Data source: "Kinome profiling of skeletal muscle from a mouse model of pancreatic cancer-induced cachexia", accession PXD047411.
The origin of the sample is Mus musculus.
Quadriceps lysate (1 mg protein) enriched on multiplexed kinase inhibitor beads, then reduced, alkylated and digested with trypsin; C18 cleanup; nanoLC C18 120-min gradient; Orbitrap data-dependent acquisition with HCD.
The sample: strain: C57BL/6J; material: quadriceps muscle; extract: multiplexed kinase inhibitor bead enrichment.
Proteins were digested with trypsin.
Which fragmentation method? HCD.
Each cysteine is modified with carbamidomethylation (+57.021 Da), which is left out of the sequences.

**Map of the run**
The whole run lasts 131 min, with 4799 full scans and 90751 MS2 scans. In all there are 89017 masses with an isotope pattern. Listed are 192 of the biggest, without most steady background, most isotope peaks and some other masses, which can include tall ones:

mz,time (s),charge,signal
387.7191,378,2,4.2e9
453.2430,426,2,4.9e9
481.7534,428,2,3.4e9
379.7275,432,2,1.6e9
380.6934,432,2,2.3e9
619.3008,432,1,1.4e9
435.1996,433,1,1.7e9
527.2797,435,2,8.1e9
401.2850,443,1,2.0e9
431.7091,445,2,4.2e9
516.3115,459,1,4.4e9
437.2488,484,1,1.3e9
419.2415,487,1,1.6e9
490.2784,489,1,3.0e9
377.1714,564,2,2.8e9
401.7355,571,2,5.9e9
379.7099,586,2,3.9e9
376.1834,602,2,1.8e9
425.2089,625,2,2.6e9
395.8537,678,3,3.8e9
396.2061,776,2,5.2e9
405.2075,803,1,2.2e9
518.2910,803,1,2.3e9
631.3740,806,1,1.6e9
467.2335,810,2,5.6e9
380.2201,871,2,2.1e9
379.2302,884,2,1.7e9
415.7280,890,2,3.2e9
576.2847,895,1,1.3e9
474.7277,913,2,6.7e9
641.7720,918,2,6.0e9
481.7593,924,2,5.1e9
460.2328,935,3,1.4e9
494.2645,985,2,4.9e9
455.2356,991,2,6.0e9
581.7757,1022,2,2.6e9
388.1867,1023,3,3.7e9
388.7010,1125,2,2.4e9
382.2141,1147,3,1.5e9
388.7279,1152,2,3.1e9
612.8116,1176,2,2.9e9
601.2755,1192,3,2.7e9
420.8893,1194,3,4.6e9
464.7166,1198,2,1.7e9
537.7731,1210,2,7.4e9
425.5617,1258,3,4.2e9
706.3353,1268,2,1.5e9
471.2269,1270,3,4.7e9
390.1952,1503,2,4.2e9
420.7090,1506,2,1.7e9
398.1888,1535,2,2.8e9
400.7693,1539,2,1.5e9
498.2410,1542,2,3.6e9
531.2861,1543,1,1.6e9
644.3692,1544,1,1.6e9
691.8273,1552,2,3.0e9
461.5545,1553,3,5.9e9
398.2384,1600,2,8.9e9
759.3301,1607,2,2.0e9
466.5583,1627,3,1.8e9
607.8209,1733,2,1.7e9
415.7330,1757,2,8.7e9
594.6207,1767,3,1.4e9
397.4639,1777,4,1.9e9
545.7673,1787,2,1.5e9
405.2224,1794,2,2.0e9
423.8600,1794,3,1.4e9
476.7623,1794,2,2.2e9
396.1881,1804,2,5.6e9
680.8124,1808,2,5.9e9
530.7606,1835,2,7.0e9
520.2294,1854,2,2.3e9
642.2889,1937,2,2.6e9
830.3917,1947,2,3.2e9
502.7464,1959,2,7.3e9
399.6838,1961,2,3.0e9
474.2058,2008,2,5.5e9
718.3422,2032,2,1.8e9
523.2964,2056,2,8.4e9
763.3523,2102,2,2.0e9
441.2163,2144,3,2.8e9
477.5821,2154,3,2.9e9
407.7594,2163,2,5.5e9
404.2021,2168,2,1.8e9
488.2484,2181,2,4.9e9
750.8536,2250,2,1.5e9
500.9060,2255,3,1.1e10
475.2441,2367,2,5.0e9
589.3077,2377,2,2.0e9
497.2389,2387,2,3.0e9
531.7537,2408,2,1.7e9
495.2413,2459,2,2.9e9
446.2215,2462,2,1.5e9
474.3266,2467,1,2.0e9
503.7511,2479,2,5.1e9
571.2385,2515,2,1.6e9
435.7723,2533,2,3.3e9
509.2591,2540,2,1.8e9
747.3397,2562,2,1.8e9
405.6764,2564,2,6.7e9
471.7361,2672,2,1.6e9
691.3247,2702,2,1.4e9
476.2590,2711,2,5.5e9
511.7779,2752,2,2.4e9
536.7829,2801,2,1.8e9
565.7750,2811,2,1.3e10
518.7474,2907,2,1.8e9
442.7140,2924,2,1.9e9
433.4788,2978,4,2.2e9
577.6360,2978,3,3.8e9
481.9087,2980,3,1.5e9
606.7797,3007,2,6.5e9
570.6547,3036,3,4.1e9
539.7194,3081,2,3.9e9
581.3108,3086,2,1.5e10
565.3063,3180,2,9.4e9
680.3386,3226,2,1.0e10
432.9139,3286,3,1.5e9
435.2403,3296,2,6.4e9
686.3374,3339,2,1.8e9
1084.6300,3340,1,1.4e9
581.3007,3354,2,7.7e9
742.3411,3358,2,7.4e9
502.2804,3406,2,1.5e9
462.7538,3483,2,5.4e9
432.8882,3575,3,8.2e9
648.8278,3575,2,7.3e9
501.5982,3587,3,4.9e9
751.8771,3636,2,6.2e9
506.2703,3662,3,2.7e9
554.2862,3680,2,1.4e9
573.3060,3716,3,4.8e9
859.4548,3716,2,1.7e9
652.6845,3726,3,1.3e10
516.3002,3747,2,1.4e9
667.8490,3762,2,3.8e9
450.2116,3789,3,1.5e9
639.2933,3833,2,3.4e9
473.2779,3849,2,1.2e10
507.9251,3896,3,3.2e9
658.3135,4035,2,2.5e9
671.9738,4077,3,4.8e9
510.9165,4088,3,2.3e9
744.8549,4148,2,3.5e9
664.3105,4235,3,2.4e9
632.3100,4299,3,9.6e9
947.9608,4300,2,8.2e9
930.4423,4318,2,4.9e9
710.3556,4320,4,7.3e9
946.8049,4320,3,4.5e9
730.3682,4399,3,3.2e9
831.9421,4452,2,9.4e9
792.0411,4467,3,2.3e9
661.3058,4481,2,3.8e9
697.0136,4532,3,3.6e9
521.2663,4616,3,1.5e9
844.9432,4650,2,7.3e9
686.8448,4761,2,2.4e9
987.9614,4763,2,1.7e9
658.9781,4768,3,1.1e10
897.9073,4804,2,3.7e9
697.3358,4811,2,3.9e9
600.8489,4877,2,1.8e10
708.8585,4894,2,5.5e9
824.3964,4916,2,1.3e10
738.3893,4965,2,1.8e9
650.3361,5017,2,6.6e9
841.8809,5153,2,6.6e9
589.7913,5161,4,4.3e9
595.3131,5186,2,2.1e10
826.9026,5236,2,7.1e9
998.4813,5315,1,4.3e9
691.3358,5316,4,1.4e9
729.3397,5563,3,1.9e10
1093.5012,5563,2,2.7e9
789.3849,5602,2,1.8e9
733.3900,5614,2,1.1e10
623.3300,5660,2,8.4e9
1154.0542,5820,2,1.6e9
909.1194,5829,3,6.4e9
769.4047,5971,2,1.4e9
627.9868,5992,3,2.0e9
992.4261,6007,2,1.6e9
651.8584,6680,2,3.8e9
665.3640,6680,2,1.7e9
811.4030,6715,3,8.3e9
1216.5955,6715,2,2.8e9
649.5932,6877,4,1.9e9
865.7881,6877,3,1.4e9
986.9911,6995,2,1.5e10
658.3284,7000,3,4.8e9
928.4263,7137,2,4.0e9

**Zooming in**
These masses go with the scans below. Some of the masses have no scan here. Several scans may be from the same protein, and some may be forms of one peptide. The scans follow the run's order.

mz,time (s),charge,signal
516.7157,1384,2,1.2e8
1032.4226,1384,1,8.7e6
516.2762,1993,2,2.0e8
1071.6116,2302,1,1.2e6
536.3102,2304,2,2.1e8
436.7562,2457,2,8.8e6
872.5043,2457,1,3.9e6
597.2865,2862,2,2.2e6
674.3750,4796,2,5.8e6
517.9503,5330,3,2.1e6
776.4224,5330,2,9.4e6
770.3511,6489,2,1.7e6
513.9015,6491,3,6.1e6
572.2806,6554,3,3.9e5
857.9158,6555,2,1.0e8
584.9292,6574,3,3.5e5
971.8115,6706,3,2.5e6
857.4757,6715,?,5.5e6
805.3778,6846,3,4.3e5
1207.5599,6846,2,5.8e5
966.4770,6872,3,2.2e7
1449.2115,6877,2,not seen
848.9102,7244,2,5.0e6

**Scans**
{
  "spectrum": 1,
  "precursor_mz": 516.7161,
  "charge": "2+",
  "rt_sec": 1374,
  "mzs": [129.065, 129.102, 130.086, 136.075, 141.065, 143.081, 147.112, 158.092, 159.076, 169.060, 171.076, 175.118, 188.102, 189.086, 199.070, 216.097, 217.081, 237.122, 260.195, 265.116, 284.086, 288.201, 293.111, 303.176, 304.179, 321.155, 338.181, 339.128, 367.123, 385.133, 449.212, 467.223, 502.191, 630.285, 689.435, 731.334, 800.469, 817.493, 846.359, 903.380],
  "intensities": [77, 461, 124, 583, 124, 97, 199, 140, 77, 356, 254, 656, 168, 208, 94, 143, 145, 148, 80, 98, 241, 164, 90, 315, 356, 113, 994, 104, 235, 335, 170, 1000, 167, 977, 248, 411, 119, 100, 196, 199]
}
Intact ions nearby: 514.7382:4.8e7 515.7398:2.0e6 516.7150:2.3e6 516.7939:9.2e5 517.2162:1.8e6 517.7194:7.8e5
Best candidate: EGDTYEYR, 0.99
Assignments: y3 467.223 | y2 338.181 | y4 630.285 | y1 175.118 | imm. Y 136.075 | y5 731.334 | b2-H2O 169.060 | b4-H2O 385.133 | b3-H2O 284.086 | DT-CO internal 189.086 | y7 903.380 | y6 846.359 | y3-H2O 449.212 | TY-CO internal 237.122 | DT internal 217.081 | y1-NH3 158.092 | y2-NH3 321.155 | TY internal 265.116 | DT-H2O internal 199.070 | YE internal 293.111 | a2 159.076

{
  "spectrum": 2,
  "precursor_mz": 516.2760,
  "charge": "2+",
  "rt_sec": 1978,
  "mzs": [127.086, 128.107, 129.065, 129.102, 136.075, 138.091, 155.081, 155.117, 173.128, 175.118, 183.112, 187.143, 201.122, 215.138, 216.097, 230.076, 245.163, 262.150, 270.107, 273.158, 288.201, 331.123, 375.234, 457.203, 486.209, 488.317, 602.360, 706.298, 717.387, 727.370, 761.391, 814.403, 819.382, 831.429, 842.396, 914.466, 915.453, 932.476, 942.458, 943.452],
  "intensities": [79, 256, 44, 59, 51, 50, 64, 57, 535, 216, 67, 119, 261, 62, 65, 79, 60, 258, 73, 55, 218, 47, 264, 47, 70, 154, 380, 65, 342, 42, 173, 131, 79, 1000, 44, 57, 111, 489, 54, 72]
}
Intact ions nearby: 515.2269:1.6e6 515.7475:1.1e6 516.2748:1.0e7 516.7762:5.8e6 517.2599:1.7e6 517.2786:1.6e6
Best candidate: VTNDNLLSR, 0.99
Assignments: y7 831.429 | a2 173.128 | y8 932.476 | y5 602.360 | y6 717.387 | y3 375.234 | b2 201.122 | y2 262.150 | y1 175.118 | y4 488.317 | y7-NH3 814.403 | y8-NH3 915.453 | ND internal 230.076 | b2-H2O 183.112 | TN internal 216.097 | y8-H2O 914.466 | NDNL internal 457.203 | TND internal 331.123

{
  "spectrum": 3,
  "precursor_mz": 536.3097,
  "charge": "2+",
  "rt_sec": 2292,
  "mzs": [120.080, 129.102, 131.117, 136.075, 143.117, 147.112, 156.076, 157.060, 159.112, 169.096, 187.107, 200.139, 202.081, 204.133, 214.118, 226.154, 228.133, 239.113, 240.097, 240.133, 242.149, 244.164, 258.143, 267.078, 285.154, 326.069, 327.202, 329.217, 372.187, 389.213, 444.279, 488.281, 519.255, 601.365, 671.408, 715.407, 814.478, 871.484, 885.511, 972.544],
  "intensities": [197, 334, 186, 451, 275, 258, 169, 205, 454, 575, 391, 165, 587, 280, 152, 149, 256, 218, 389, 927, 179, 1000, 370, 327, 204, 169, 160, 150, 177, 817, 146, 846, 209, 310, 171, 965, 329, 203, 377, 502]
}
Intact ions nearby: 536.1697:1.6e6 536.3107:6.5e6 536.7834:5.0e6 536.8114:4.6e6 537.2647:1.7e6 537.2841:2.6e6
Best candidate: VSAVNIVGQGK, 0.99
Assignments: y7 715.407 | b3-H2O 240.133 | y5 488.281 | y4 389.213 | b2-H2O 169.096 | y10 972.544 | a2 159.112 | b2 187.107 | y9 885.511 | b3 258.143 | y1-H2O 129.102 | y8 814.478 | y6 601.365 | y2 204.133 | y1 147.112 | NI internal 228.133 | AVN internal 285.154 | y4-NH3 372.187 | NI-CO internal 200.139 | VNI internal 327.202 | VN internal 214.118

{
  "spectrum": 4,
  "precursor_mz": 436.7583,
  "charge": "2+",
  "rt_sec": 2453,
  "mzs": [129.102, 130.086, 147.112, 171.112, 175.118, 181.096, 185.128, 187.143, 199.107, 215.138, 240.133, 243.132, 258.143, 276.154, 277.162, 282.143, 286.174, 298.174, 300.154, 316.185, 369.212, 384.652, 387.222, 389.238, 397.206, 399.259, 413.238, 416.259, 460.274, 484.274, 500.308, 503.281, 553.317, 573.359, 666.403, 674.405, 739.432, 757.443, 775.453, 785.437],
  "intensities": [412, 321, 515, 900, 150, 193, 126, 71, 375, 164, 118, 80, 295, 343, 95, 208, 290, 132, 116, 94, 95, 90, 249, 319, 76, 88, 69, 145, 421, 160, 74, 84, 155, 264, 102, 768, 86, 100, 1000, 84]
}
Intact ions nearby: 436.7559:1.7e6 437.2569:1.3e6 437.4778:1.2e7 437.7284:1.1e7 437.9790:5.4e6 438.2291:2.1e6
Best candidate: PTTLALEK, 0.99
Assignments: y7 775.453 | a2 171.112 | y6 674.405 | y1 147.112 | y4 460.274 | y1-H2O 129.102 | b2 199.107 | y2 276.154 | y1-NH3 130.086 | y3 389.238 | y2-H2O 258.143 | TLA internal 286.174 | y5 573.359 | TTLA internal 387.222 | b3-H2O 282.143 | b2-H2O 181.096 | TL internal 215.138 | b5 484.274 | TTL-H2O internal 298.174 | LA internal 185.128 | b3 300.154 | y7-H2O 757.443 | TTL internal 316.185 | TLAL internal 399.259 | LE internal 243.132 | TL-CO internal 187.143 | b4 413.238

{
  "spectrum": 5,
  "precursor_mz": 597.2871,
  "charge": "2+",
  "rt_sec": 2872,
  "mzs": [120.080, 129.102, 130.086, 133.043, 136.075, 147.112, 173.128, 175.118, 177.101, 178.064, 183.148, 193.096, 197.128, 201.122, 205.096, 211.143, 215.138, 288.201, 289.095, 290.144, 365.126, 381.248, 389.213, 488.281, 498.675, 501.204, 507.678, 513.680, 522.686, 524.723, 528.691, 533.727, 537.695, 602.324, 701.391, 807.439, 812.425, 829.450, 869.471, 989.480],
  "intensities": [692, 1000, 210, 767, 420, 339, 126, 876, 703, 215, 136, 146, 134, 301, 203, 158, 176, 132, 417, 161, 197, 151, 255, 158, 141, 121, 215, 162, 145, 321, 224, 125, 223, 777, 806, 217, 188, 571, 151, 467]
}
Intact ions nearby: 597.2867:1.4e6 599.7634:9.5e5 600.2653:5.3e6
Best candidate: GFCQVNVVDR, 0.99
Assignments: y1 175.118 | y6 701.391 | y5 602.324 | imm. C(cam) 133.043 | a2 177.101 | imm. F 120.080 | y7 829.450 | y8 989.480 | CQ internal 289.095 | y3 389.213 | b2 205.096 | b3 365.126 | y7-NH3 812.425 | y2 290.144 | y4 488.281

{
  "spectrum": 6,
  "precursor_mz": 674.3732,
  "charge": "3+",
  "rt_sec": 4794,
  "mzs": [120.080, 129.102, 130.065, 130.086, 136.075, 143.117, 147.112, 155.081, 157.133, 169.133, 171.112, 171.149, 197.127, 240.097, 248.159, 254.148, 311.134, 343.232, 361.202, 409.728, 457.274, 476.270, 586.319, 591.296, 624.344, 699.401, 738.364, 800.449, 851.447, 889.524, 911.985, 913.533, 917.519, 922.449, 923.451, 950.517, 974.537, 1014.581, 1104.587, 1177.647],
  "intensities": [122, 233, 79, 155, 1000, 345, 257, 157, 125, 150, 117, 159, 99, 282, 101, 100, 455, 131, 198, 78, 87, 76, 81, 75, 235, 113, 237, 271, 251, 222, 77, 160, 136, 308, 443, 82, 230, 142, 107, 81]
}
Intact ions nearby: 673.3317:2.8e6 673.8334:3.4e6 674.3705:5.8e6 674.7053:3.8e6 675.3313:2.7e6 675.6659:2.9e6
Best candidate: VVDRPGPPVGPVIFDEVTK, 0.99
Assignments: y1 147.112 | y7 851.447 | y6 738.364 | b6 624.344 | y1-H2O 129.102 | b10 974.537 | a9 889.524 | b7^2 361.202 | a2 171.149 | y1-NH3 130.086 | b9 917.519 | imm. F 120.080 | y10 1104.587 | y2 248.159 | PVG internal 254.148 | y8 950.517 | b8^2 409.728 | y17^2 911.985 | y4 476.270 | y5 591.296

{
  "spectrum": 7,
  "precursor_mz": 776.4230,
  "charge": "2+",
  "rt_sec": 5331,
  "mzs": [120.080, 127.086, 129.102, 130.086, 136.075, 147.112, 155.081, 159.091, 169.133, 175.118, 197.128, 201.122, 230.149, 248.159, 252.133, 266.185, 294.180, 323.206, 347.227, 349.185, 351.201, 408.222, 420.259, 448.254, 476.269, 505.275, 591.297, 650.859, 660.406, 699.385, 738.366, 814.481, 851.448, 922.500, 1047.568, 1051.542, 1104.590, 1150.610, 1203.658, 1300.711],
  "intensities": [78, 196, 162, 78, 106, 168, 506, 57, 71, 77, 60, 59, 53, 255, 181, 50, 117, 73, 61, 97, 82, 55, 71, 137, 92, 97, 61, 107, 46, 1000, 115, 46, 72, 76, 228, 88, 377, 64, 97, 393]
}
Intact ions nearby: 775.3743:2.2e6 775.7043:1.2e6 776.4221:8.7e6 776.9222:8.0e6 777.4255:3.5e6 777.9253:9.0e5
Relative to scan 6, this peptide measures about 469.27 Da lighter. The peaks in common include scan 6's y1, y2, y4, y5, y6, y7 and y10. Moved by the same mass: that scan's b6 to 155.081 (b2 here), b9 to 448.254 (b5 here), b10 to 505.275 (b6 here).
Best candidate: PGPPVGPVIFDEVTK, 0.99
Assignments: y13^2 699.385 | b2 155.081 | y12 1300.711 | y10 1104.590 | y2 248.159 | y9 1047.568 | a2 127.086 | b3 252.133 | y1 147.112 | y1-H2O 129.102 | b5 448.254 | PPV internal 294.180 | y6 738.366 | y12^2 650.859 | y11 1203.658 | b6 505.275 | b4 349.185 | y4 476.269 | GPPV internal 351.201 | imm. F 120.080 | y1-NH3 130.086 | y7 851.448 | a5 420.259 | PV-CO internal 169.133 | y3 347.227 | y5 591.297 | PV internal 197.128 | VT internal 201.122 | y2-H2O 230.149 | b9 814.481

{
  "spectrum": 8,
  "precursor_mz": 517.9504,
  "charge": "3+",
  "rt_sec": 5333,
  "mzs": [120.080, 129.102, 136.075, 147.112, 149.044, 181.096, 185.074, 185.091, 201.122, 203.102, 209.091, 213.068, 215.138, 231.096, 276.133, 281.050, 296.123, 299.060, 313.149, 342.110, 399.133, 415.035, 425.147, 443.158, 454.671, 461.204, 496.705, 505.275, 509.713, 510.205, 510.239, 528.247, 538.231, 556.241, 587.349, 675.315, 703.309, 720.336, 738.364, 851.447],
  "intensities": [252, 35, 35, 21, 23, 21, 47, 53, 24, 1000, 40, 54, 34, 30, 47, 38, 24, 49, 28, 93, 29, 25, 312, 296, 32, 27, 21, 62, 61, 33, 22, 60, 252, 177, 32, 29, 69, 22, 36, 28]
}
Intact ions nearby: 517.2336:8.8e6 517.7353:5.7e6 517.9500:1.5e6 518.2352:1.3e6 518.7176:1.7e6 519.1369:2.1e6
The same neutral mass as scan 7, in a different charge state and at about the same time. Recurring here: scan 7's b6, y1, y6 and y7.
Best candidate: PGPPVGPVIFDEVTK, 0.70
Assignments: imm. F 120.080 | b6 505.275 | y6 738.364 | y1-H2O 129.102 | y7 851.447 | y1 147.112

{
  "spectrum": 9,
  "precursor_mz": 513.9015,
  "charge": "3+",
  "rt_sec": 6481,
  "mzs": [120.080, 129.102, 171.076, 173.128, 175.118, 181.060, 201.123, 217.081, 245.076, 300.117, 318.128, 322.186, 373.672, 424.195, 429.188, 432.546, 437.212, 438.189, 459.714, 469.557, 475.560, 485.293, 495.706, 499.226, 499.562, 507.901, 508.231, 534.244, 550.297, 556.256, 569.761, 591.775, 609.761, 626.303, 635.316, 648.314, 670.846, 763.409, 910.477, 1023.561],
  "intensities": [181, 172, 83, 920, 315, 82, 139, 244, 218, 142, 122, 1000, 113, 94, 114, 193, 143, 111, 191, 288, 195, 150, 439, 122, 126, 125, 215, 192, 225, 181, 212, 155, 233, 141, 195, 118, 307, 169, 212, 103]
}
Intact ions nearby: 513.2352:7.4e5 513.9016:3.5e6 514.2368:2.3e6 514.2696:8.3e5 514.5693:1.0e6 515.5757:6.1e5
Best candidate: DELAPPTLDLDFR with a calcium ion in place of two protons (+37.947 Da) (unlocalised), 0.90
Assignments: y2 322.186 | y1 175.118 | a2 217.081 | y4 550.297 | b2 245.076 | precursor-NH3^3 508.231 | y12^3 475.560 | y11^3 432.546 | imm. F 120.080 | y9^2 556.256 | y10^2 591.775 | y3 437.212 | precursor-H2O^3 507.901 | y11^2 648.314

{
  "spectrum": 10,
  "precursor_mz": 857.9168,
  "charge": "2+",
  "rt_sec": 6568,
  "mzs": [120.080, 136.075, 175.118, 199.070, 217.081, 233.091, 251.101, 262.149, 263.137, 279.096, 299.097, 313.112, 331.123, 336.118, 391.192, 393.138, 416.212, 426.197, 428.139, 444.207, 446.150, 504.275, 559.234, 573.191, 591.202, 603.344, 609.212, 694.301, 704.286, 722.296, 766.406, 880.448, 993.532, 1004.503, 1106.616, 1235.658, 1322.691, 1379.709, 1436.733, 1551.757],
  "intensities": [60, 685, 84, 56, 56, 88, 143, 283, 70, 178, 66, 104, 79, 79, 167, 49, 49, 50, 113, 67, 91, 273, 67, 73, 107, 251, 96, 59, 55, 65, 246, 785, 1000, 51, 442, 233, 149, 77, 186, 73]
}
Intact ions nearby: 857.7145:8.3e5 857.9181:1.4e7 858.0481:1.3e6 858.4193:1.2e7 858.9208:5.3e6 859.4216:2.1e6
Best candidate: YDGGSEIINYVLESR, 0.99
Assignments: y8 993.532 | y7 880.448 | imm. Y 136.075 | y9 1106.616 | y2 262.149 | y4 504.275 | y5 603.344 | y6 766.406 | y10 1235.658 | y13 1436.733 | b2 279.096 | y3 391.192 | y11 1322.691 | a2 251.101 | b6-H2O 591.202 | b6 609.212 | y1 175.118 | b3 336.118 | GGSE internal 331.123 | y12 1379.709 | y14 1551.757 | YV internal 263.137 | b7 722.296 | a7 694.301 | SE internal 217.081 | SE-H2O internal 199.070 | b7-H2O 704.286 | b4 393.138

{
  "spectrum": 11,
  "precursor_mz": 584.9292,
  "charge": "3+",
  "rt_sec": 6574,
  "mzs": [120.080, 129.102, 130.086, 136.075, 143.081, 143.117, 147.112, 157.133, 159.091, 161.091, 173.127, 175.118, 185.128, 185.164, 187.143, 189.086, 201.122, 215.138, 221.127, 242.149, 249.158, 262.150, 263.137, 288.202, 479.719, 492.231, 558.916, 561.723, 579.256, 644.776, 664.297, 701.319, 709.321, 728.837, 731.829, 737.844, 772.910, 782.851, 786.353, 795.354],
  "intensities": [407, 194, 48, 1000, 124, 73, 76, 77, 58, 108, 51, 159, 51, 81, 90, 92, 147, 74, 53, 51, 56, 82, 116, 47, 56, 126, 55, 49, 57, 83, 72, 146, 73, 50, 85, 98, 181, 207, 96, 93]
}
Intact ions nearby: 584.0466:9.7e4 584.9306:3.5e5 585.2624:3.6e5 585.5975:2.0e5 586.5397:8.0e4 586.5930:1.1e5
Best candidate: YDGGSEIINYVLESR and a calcium ion in place of two protons (+37.947 Da), position not fixed by the fragments, 0.40
Assignments: imm. Y 136.075 | y1 175.118 | y13^3 492.231 | y13^2 737.844 | y14-H2O^2 786.353 | y14^2 795.354 | y2 262.150 | precursor-NH3^3 579.256 | y13-H2O^2 728.837

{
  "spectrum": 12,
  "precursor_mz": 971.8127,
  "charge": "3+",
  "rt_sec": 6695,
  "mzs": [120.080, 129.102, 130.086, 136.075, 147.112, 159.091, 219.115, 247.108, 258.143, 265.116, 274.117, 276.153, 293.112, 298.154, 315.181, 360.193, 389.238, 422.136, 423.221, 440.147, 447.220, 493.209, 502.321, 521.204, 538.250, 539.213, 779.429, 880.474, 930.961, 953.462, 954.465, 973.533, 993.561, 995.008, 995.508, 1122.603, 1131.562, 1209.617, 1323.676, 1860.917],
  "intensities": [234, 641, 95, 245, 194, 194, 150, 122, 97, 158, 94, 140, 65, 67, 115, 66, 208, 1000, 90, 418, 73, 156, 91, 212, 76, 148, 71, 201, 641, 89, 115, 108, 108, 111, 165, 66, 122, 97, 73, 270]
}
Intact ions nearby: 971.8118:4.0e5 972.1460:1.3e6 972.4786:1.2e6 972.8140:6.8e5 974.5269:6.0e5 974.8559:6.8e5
Best candidate: EYM(ox)VISWKPPLDDGGSEITNYIIEK, 0.99
Assignments: b3-H2O 422.136 | y17^2 930.961 | y1-H2O 129.102 | b3 440.147 | y17 1860.917 | imm. Y 136.075 | b4-H2O 521.204 | y3 389.238 | y7 880.474 | y1 147.112 | imm. W 159.091 | y18^2 M+1 995.508 | a2 265.116 | M(ox)V-CO internal 219.115 | b4 539.213 | y2 276.153 | y20^2 1131.562 | M(ox)V internal 247.108 | WK internal 315.181 | y18^2 995.008 | y8 993.561 | y2-H2O 258.143 | y1-NH3 130.086 | SW internal 274.117 | y4 502.321 | PPLD internal 423.221 | PPLDD internal 538.250 | y12 1323.676 | y6 779.429 | y9 1122.603 | M(ox)VI internal 360.193 | b2 293.112

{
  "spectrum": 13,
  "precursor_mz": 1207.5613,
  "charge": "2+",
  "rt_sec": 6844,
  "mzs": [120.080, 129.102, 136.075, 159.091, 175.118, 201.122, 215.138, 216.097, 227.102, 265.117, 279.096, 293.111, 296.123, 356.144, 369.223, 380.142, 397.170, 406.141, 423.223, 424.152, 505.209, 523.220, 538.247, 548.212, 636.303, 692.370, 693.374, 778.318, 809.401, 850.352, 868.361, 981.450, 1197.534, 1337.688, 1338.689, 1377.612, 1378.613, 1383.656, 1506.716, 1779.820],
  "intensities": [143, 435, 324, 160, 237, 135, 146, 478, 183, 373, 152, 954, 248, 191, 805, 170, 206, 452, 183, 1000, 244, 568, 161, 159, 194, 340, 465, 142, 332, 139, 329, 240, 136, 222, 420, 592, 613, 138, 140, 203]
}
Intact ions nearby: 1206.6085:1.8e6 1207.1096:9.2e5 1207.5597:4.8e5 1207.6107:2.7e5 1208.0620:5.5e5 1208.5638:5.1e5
Best candidate: EYMVISWKPPLDDGGSEITNY, 0.90
Assignments: b3 424.152 | b2 293.111 | y13 M+1 1378.613 | y13 1377.612 | b4 523.220 | TN internal 216.097 | b3-H2O 406.141 | a2 265.117 | imm. Y 136.075 | y2 296.123 | b4-H2O 505.209 | y3 397.170 | b5 636.303 | PPLD internal 423.223 | y3-NH3 380.142 | PPLDD internal 538.247 | imm. W 159.091 | y2-NH3 279.096 | IT internal 215.138 | IS internal 201.122

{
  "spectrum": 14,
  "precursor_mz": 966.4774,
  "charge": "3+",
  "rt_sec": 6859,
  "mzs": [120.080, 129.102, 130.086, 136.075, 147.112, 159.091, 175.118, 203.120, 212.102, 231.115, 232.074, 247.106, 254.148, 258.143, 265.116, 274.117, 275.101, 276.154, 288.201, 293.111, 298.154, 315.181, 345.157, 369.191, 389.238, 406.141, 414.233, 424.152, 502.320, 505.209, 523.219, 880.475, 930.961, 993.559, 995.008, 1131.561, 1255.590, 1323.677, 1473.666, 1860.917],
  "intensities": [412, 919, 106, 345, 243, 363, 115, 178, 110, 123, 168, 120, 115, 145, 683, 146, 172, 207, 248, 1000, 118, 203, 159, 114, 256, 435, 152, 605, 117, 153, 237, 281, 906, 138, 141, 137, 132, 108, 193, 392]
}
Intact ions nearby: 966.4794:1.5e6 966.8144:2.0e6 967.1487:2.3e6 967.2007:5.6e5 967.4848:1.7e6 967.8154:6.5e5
Compared with scan 12, this peptide measures about 16.01 Da lighter. The peaks in common include that scan's y4, y7, y8, y12, y17, y17^2, y18^2 and y20^2. Moved by the same mass: scan 12's b3 to 424.152, b4 to 523.219.
Best candidate: EYMVISWKPPLDDGGSEITNYIIEK, 0.99
Assignments: b2 293.111 | y1-H2O 129.102 | y17^2 930.961 | a2 265.116 | b3 424.152 | b3-H2O 406.141 | y17 1860.917 | imm. W 159.091 | imm. Y 136.075 | y7 880.475 | y3 389.238 | y1 147.112 | b4 523.219 | y2 276.154 | WK internal 315.181 | MV-CO internal 203.120 | b2-H2O 275.101 | b4-H2O 505.209 | SW internal 274.117 | y2-H2O 258.143 | y18^2 995.008 | y8 993.559 | y20^2 1131.561 | MV internal 231.115 | y4 502.320 | y12 1323.677 | y1-NH3 130.086

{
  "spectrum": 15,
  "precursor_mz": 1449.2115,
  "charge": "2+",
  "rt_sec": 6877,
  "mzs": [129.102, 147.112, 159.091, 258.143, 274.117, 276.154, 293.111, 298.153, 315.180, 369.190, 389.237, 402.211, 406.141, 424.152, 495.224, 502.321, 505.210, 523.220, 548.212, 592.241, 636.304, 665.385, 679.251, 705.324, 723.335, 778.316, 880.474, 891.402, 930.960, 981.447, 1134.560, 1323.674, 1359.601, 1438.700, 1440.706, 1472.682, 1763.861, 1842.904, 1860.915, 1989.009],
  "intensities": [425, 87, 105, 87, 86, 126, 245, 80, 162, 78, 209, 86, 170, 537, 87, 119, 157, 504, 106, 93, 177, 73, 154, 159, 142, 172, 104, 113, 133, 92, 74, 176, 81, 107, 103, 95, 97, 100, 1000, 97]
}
Same neutral mass as scan 14, in a different charge state and at about the same time. Shared peaks include scan 14's y1, y2, y3, y4, y7, y12, y17 and y17^2.
Best candidate: EYMVISWKPPLDDGGSEITNYIIEK, 0.99
Assignments: y17 1860.915 | b3 424.152 | b4 523.220 | y1-H2O 129.102 | b2 293.111 | y3 389.237 | b5 636.304 | y12 1323.674 | b3-H2O 406.141 | WK internal 315.180 | b6-H2O 705.324 | b4-H2O 505.210 | b6 723.335 | y17^2 930.960 | y2 276.154 | y4 502.321 | b7-H2O 891.402 | y13 1438.700 | imm. W 159.091 | y7 880.474 | precursor-NH3^2 1440.706 | y17-H2O 1842.904 | y18 1989.009 | y16 1763.861 | y1 147.112 | a4 495.224 | y2-H2O 258.143 | SW internal 274.117 | SWK internal 402.211 | b9 1134.560 | y5 665.385

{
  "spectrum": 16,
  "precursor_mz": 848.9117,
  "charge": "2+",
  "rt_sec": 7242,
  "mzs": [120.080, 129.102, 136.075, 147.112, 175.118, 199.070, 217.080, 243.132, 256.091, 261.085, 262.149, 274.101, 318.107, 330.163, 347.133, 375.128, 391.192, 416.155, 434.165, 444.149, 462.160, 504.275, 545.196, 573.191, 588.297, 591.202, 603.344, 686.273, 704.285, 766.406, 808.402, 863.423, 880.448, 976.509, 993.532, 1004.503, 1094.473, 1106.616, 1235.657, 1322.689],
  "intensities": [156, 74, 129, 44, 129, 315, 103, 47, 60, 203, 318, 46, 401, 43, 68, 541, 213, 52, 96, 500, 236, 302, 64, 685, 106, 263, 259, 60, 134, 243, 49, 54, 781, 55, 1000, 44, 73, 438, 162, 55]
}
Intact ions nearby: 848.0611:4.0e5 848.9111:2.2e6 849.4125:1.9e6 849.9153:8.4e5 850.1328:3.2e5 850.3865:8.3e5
Compared with scan 10, this peptide measures about 18.01 Da lighter. The peaks in common include scan 10's y4, y5, y6, y7, y8, y9, y10 and y11. Moved by the same mass: scan 10's b2 to 261.085, b3 to 318.107, b4 to 375.128, b6 to 591.202, b7 to 704.285.
Best candidate: YD(-h2o)GGSEIINYVLESR, 0.85
Assignments: y8 993.532 | y7 880.448 | b6-H2O 573.191 | b4 375.128 | b5-H2O 444.149 | y9 1106.616 | b3 318.107 | y2 262.149 | SE-H2O internal 199.070 | y4 504.275 | b6 591.202 | y5 603.344 | y6 766.406 | b5 462.160 | y3 391.192 | b2 261.085 | y10 1235.657 | b7 704.285 | y1 175.118 | imm. Y 136.075 | SE internal 217.080 | a5 434.165 | b10 1094.473 | a4 347.133 | b7-H2O 686.273 | GSE-H2O internal 256.091 | y8-NH3 976.509 | y11 1322.689 | y7-NH3 863.423 | EI internal 243.132 | GSE internal 274.101 | SEI internal 330.163

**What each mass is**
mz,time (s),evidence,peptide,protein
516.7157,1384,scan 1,EGDTYEYR,Ttn
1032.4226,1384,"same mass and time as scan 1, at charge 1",EGDTYEYR,Ttn
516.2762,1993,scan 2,VTNDNLLSR,Ttn
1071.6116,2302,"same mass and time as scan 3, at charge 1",VSAVNIVGQGK,Ttn
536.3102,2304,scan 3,VSAVNIVGQGK,Ttn
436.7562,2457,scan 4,PTTLALEK,Ttn
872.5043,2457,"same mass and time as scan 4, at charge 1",PTTLALEK,Ttn
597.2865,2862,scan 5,GFCQVNVVDR,Ttn
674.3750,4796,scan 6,VVDRPGPPVGPVIFDEVTK,Ttn
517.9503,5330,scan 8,PGPPVGPVIFDEVTK (uncertain),"Ttn, if the peptide is right"
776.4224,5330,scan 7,PGPPVGPVIFDEVTK,Ttn
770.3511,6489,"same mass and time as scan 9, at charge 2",DELAPPTLDLDFR + a calcium ion in place of two protons (+37.947 Da) (site open),Ttn
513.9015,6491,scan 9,"DELAPPTLDLDFR plus a calcium ion in place of two protons (+37.947 Da), site not determined",Ttn
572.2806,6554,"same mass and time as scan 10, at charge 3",YDGGSEIINYVLESR,Ttn
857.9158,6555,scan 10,YDGGSEIINYVLESR,Ttn
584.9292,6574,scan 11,YDGGSEIINYVLESR with a calcium ion in place of two protons (+37.947 Da) (unlocalised) (only a guess),"Ttn, if the peptide is right"
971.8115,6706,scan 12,EYM(ox)VISWKPPLDDGGSEITNYIIEK,Ttn
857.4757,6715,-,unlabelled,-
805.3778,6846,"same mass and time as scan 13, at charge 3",EYMVISWKPPLDDGGSEITNY,Ttn
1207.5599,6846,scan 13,EYMVISWKPPLDDGGSEITNY,Ttn
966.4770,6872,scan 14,EYMVISWKPPLDDGGSEITNYIIEK,Ttn
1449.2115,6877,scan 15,EYMVISWKPPLDDGGSEITNYIIEK,Ttn
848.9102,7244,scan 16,YD(-h2o)GGSEIINYVLESR,Ttn

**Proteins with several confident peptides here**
- Scans 1, 2, 3, 4, 5, 6, 7, 9, 10, 12, 13, 14, 15 and 16: 11 peptides of Titin (Ttn, A2ASS6). These scans cover residues 18531-18545, 18555-18563, 18572-18590, 18602-18614, 18660-18667 and 18691-18740 of its 35213 residues. Scans 8 and 11 may belong here too.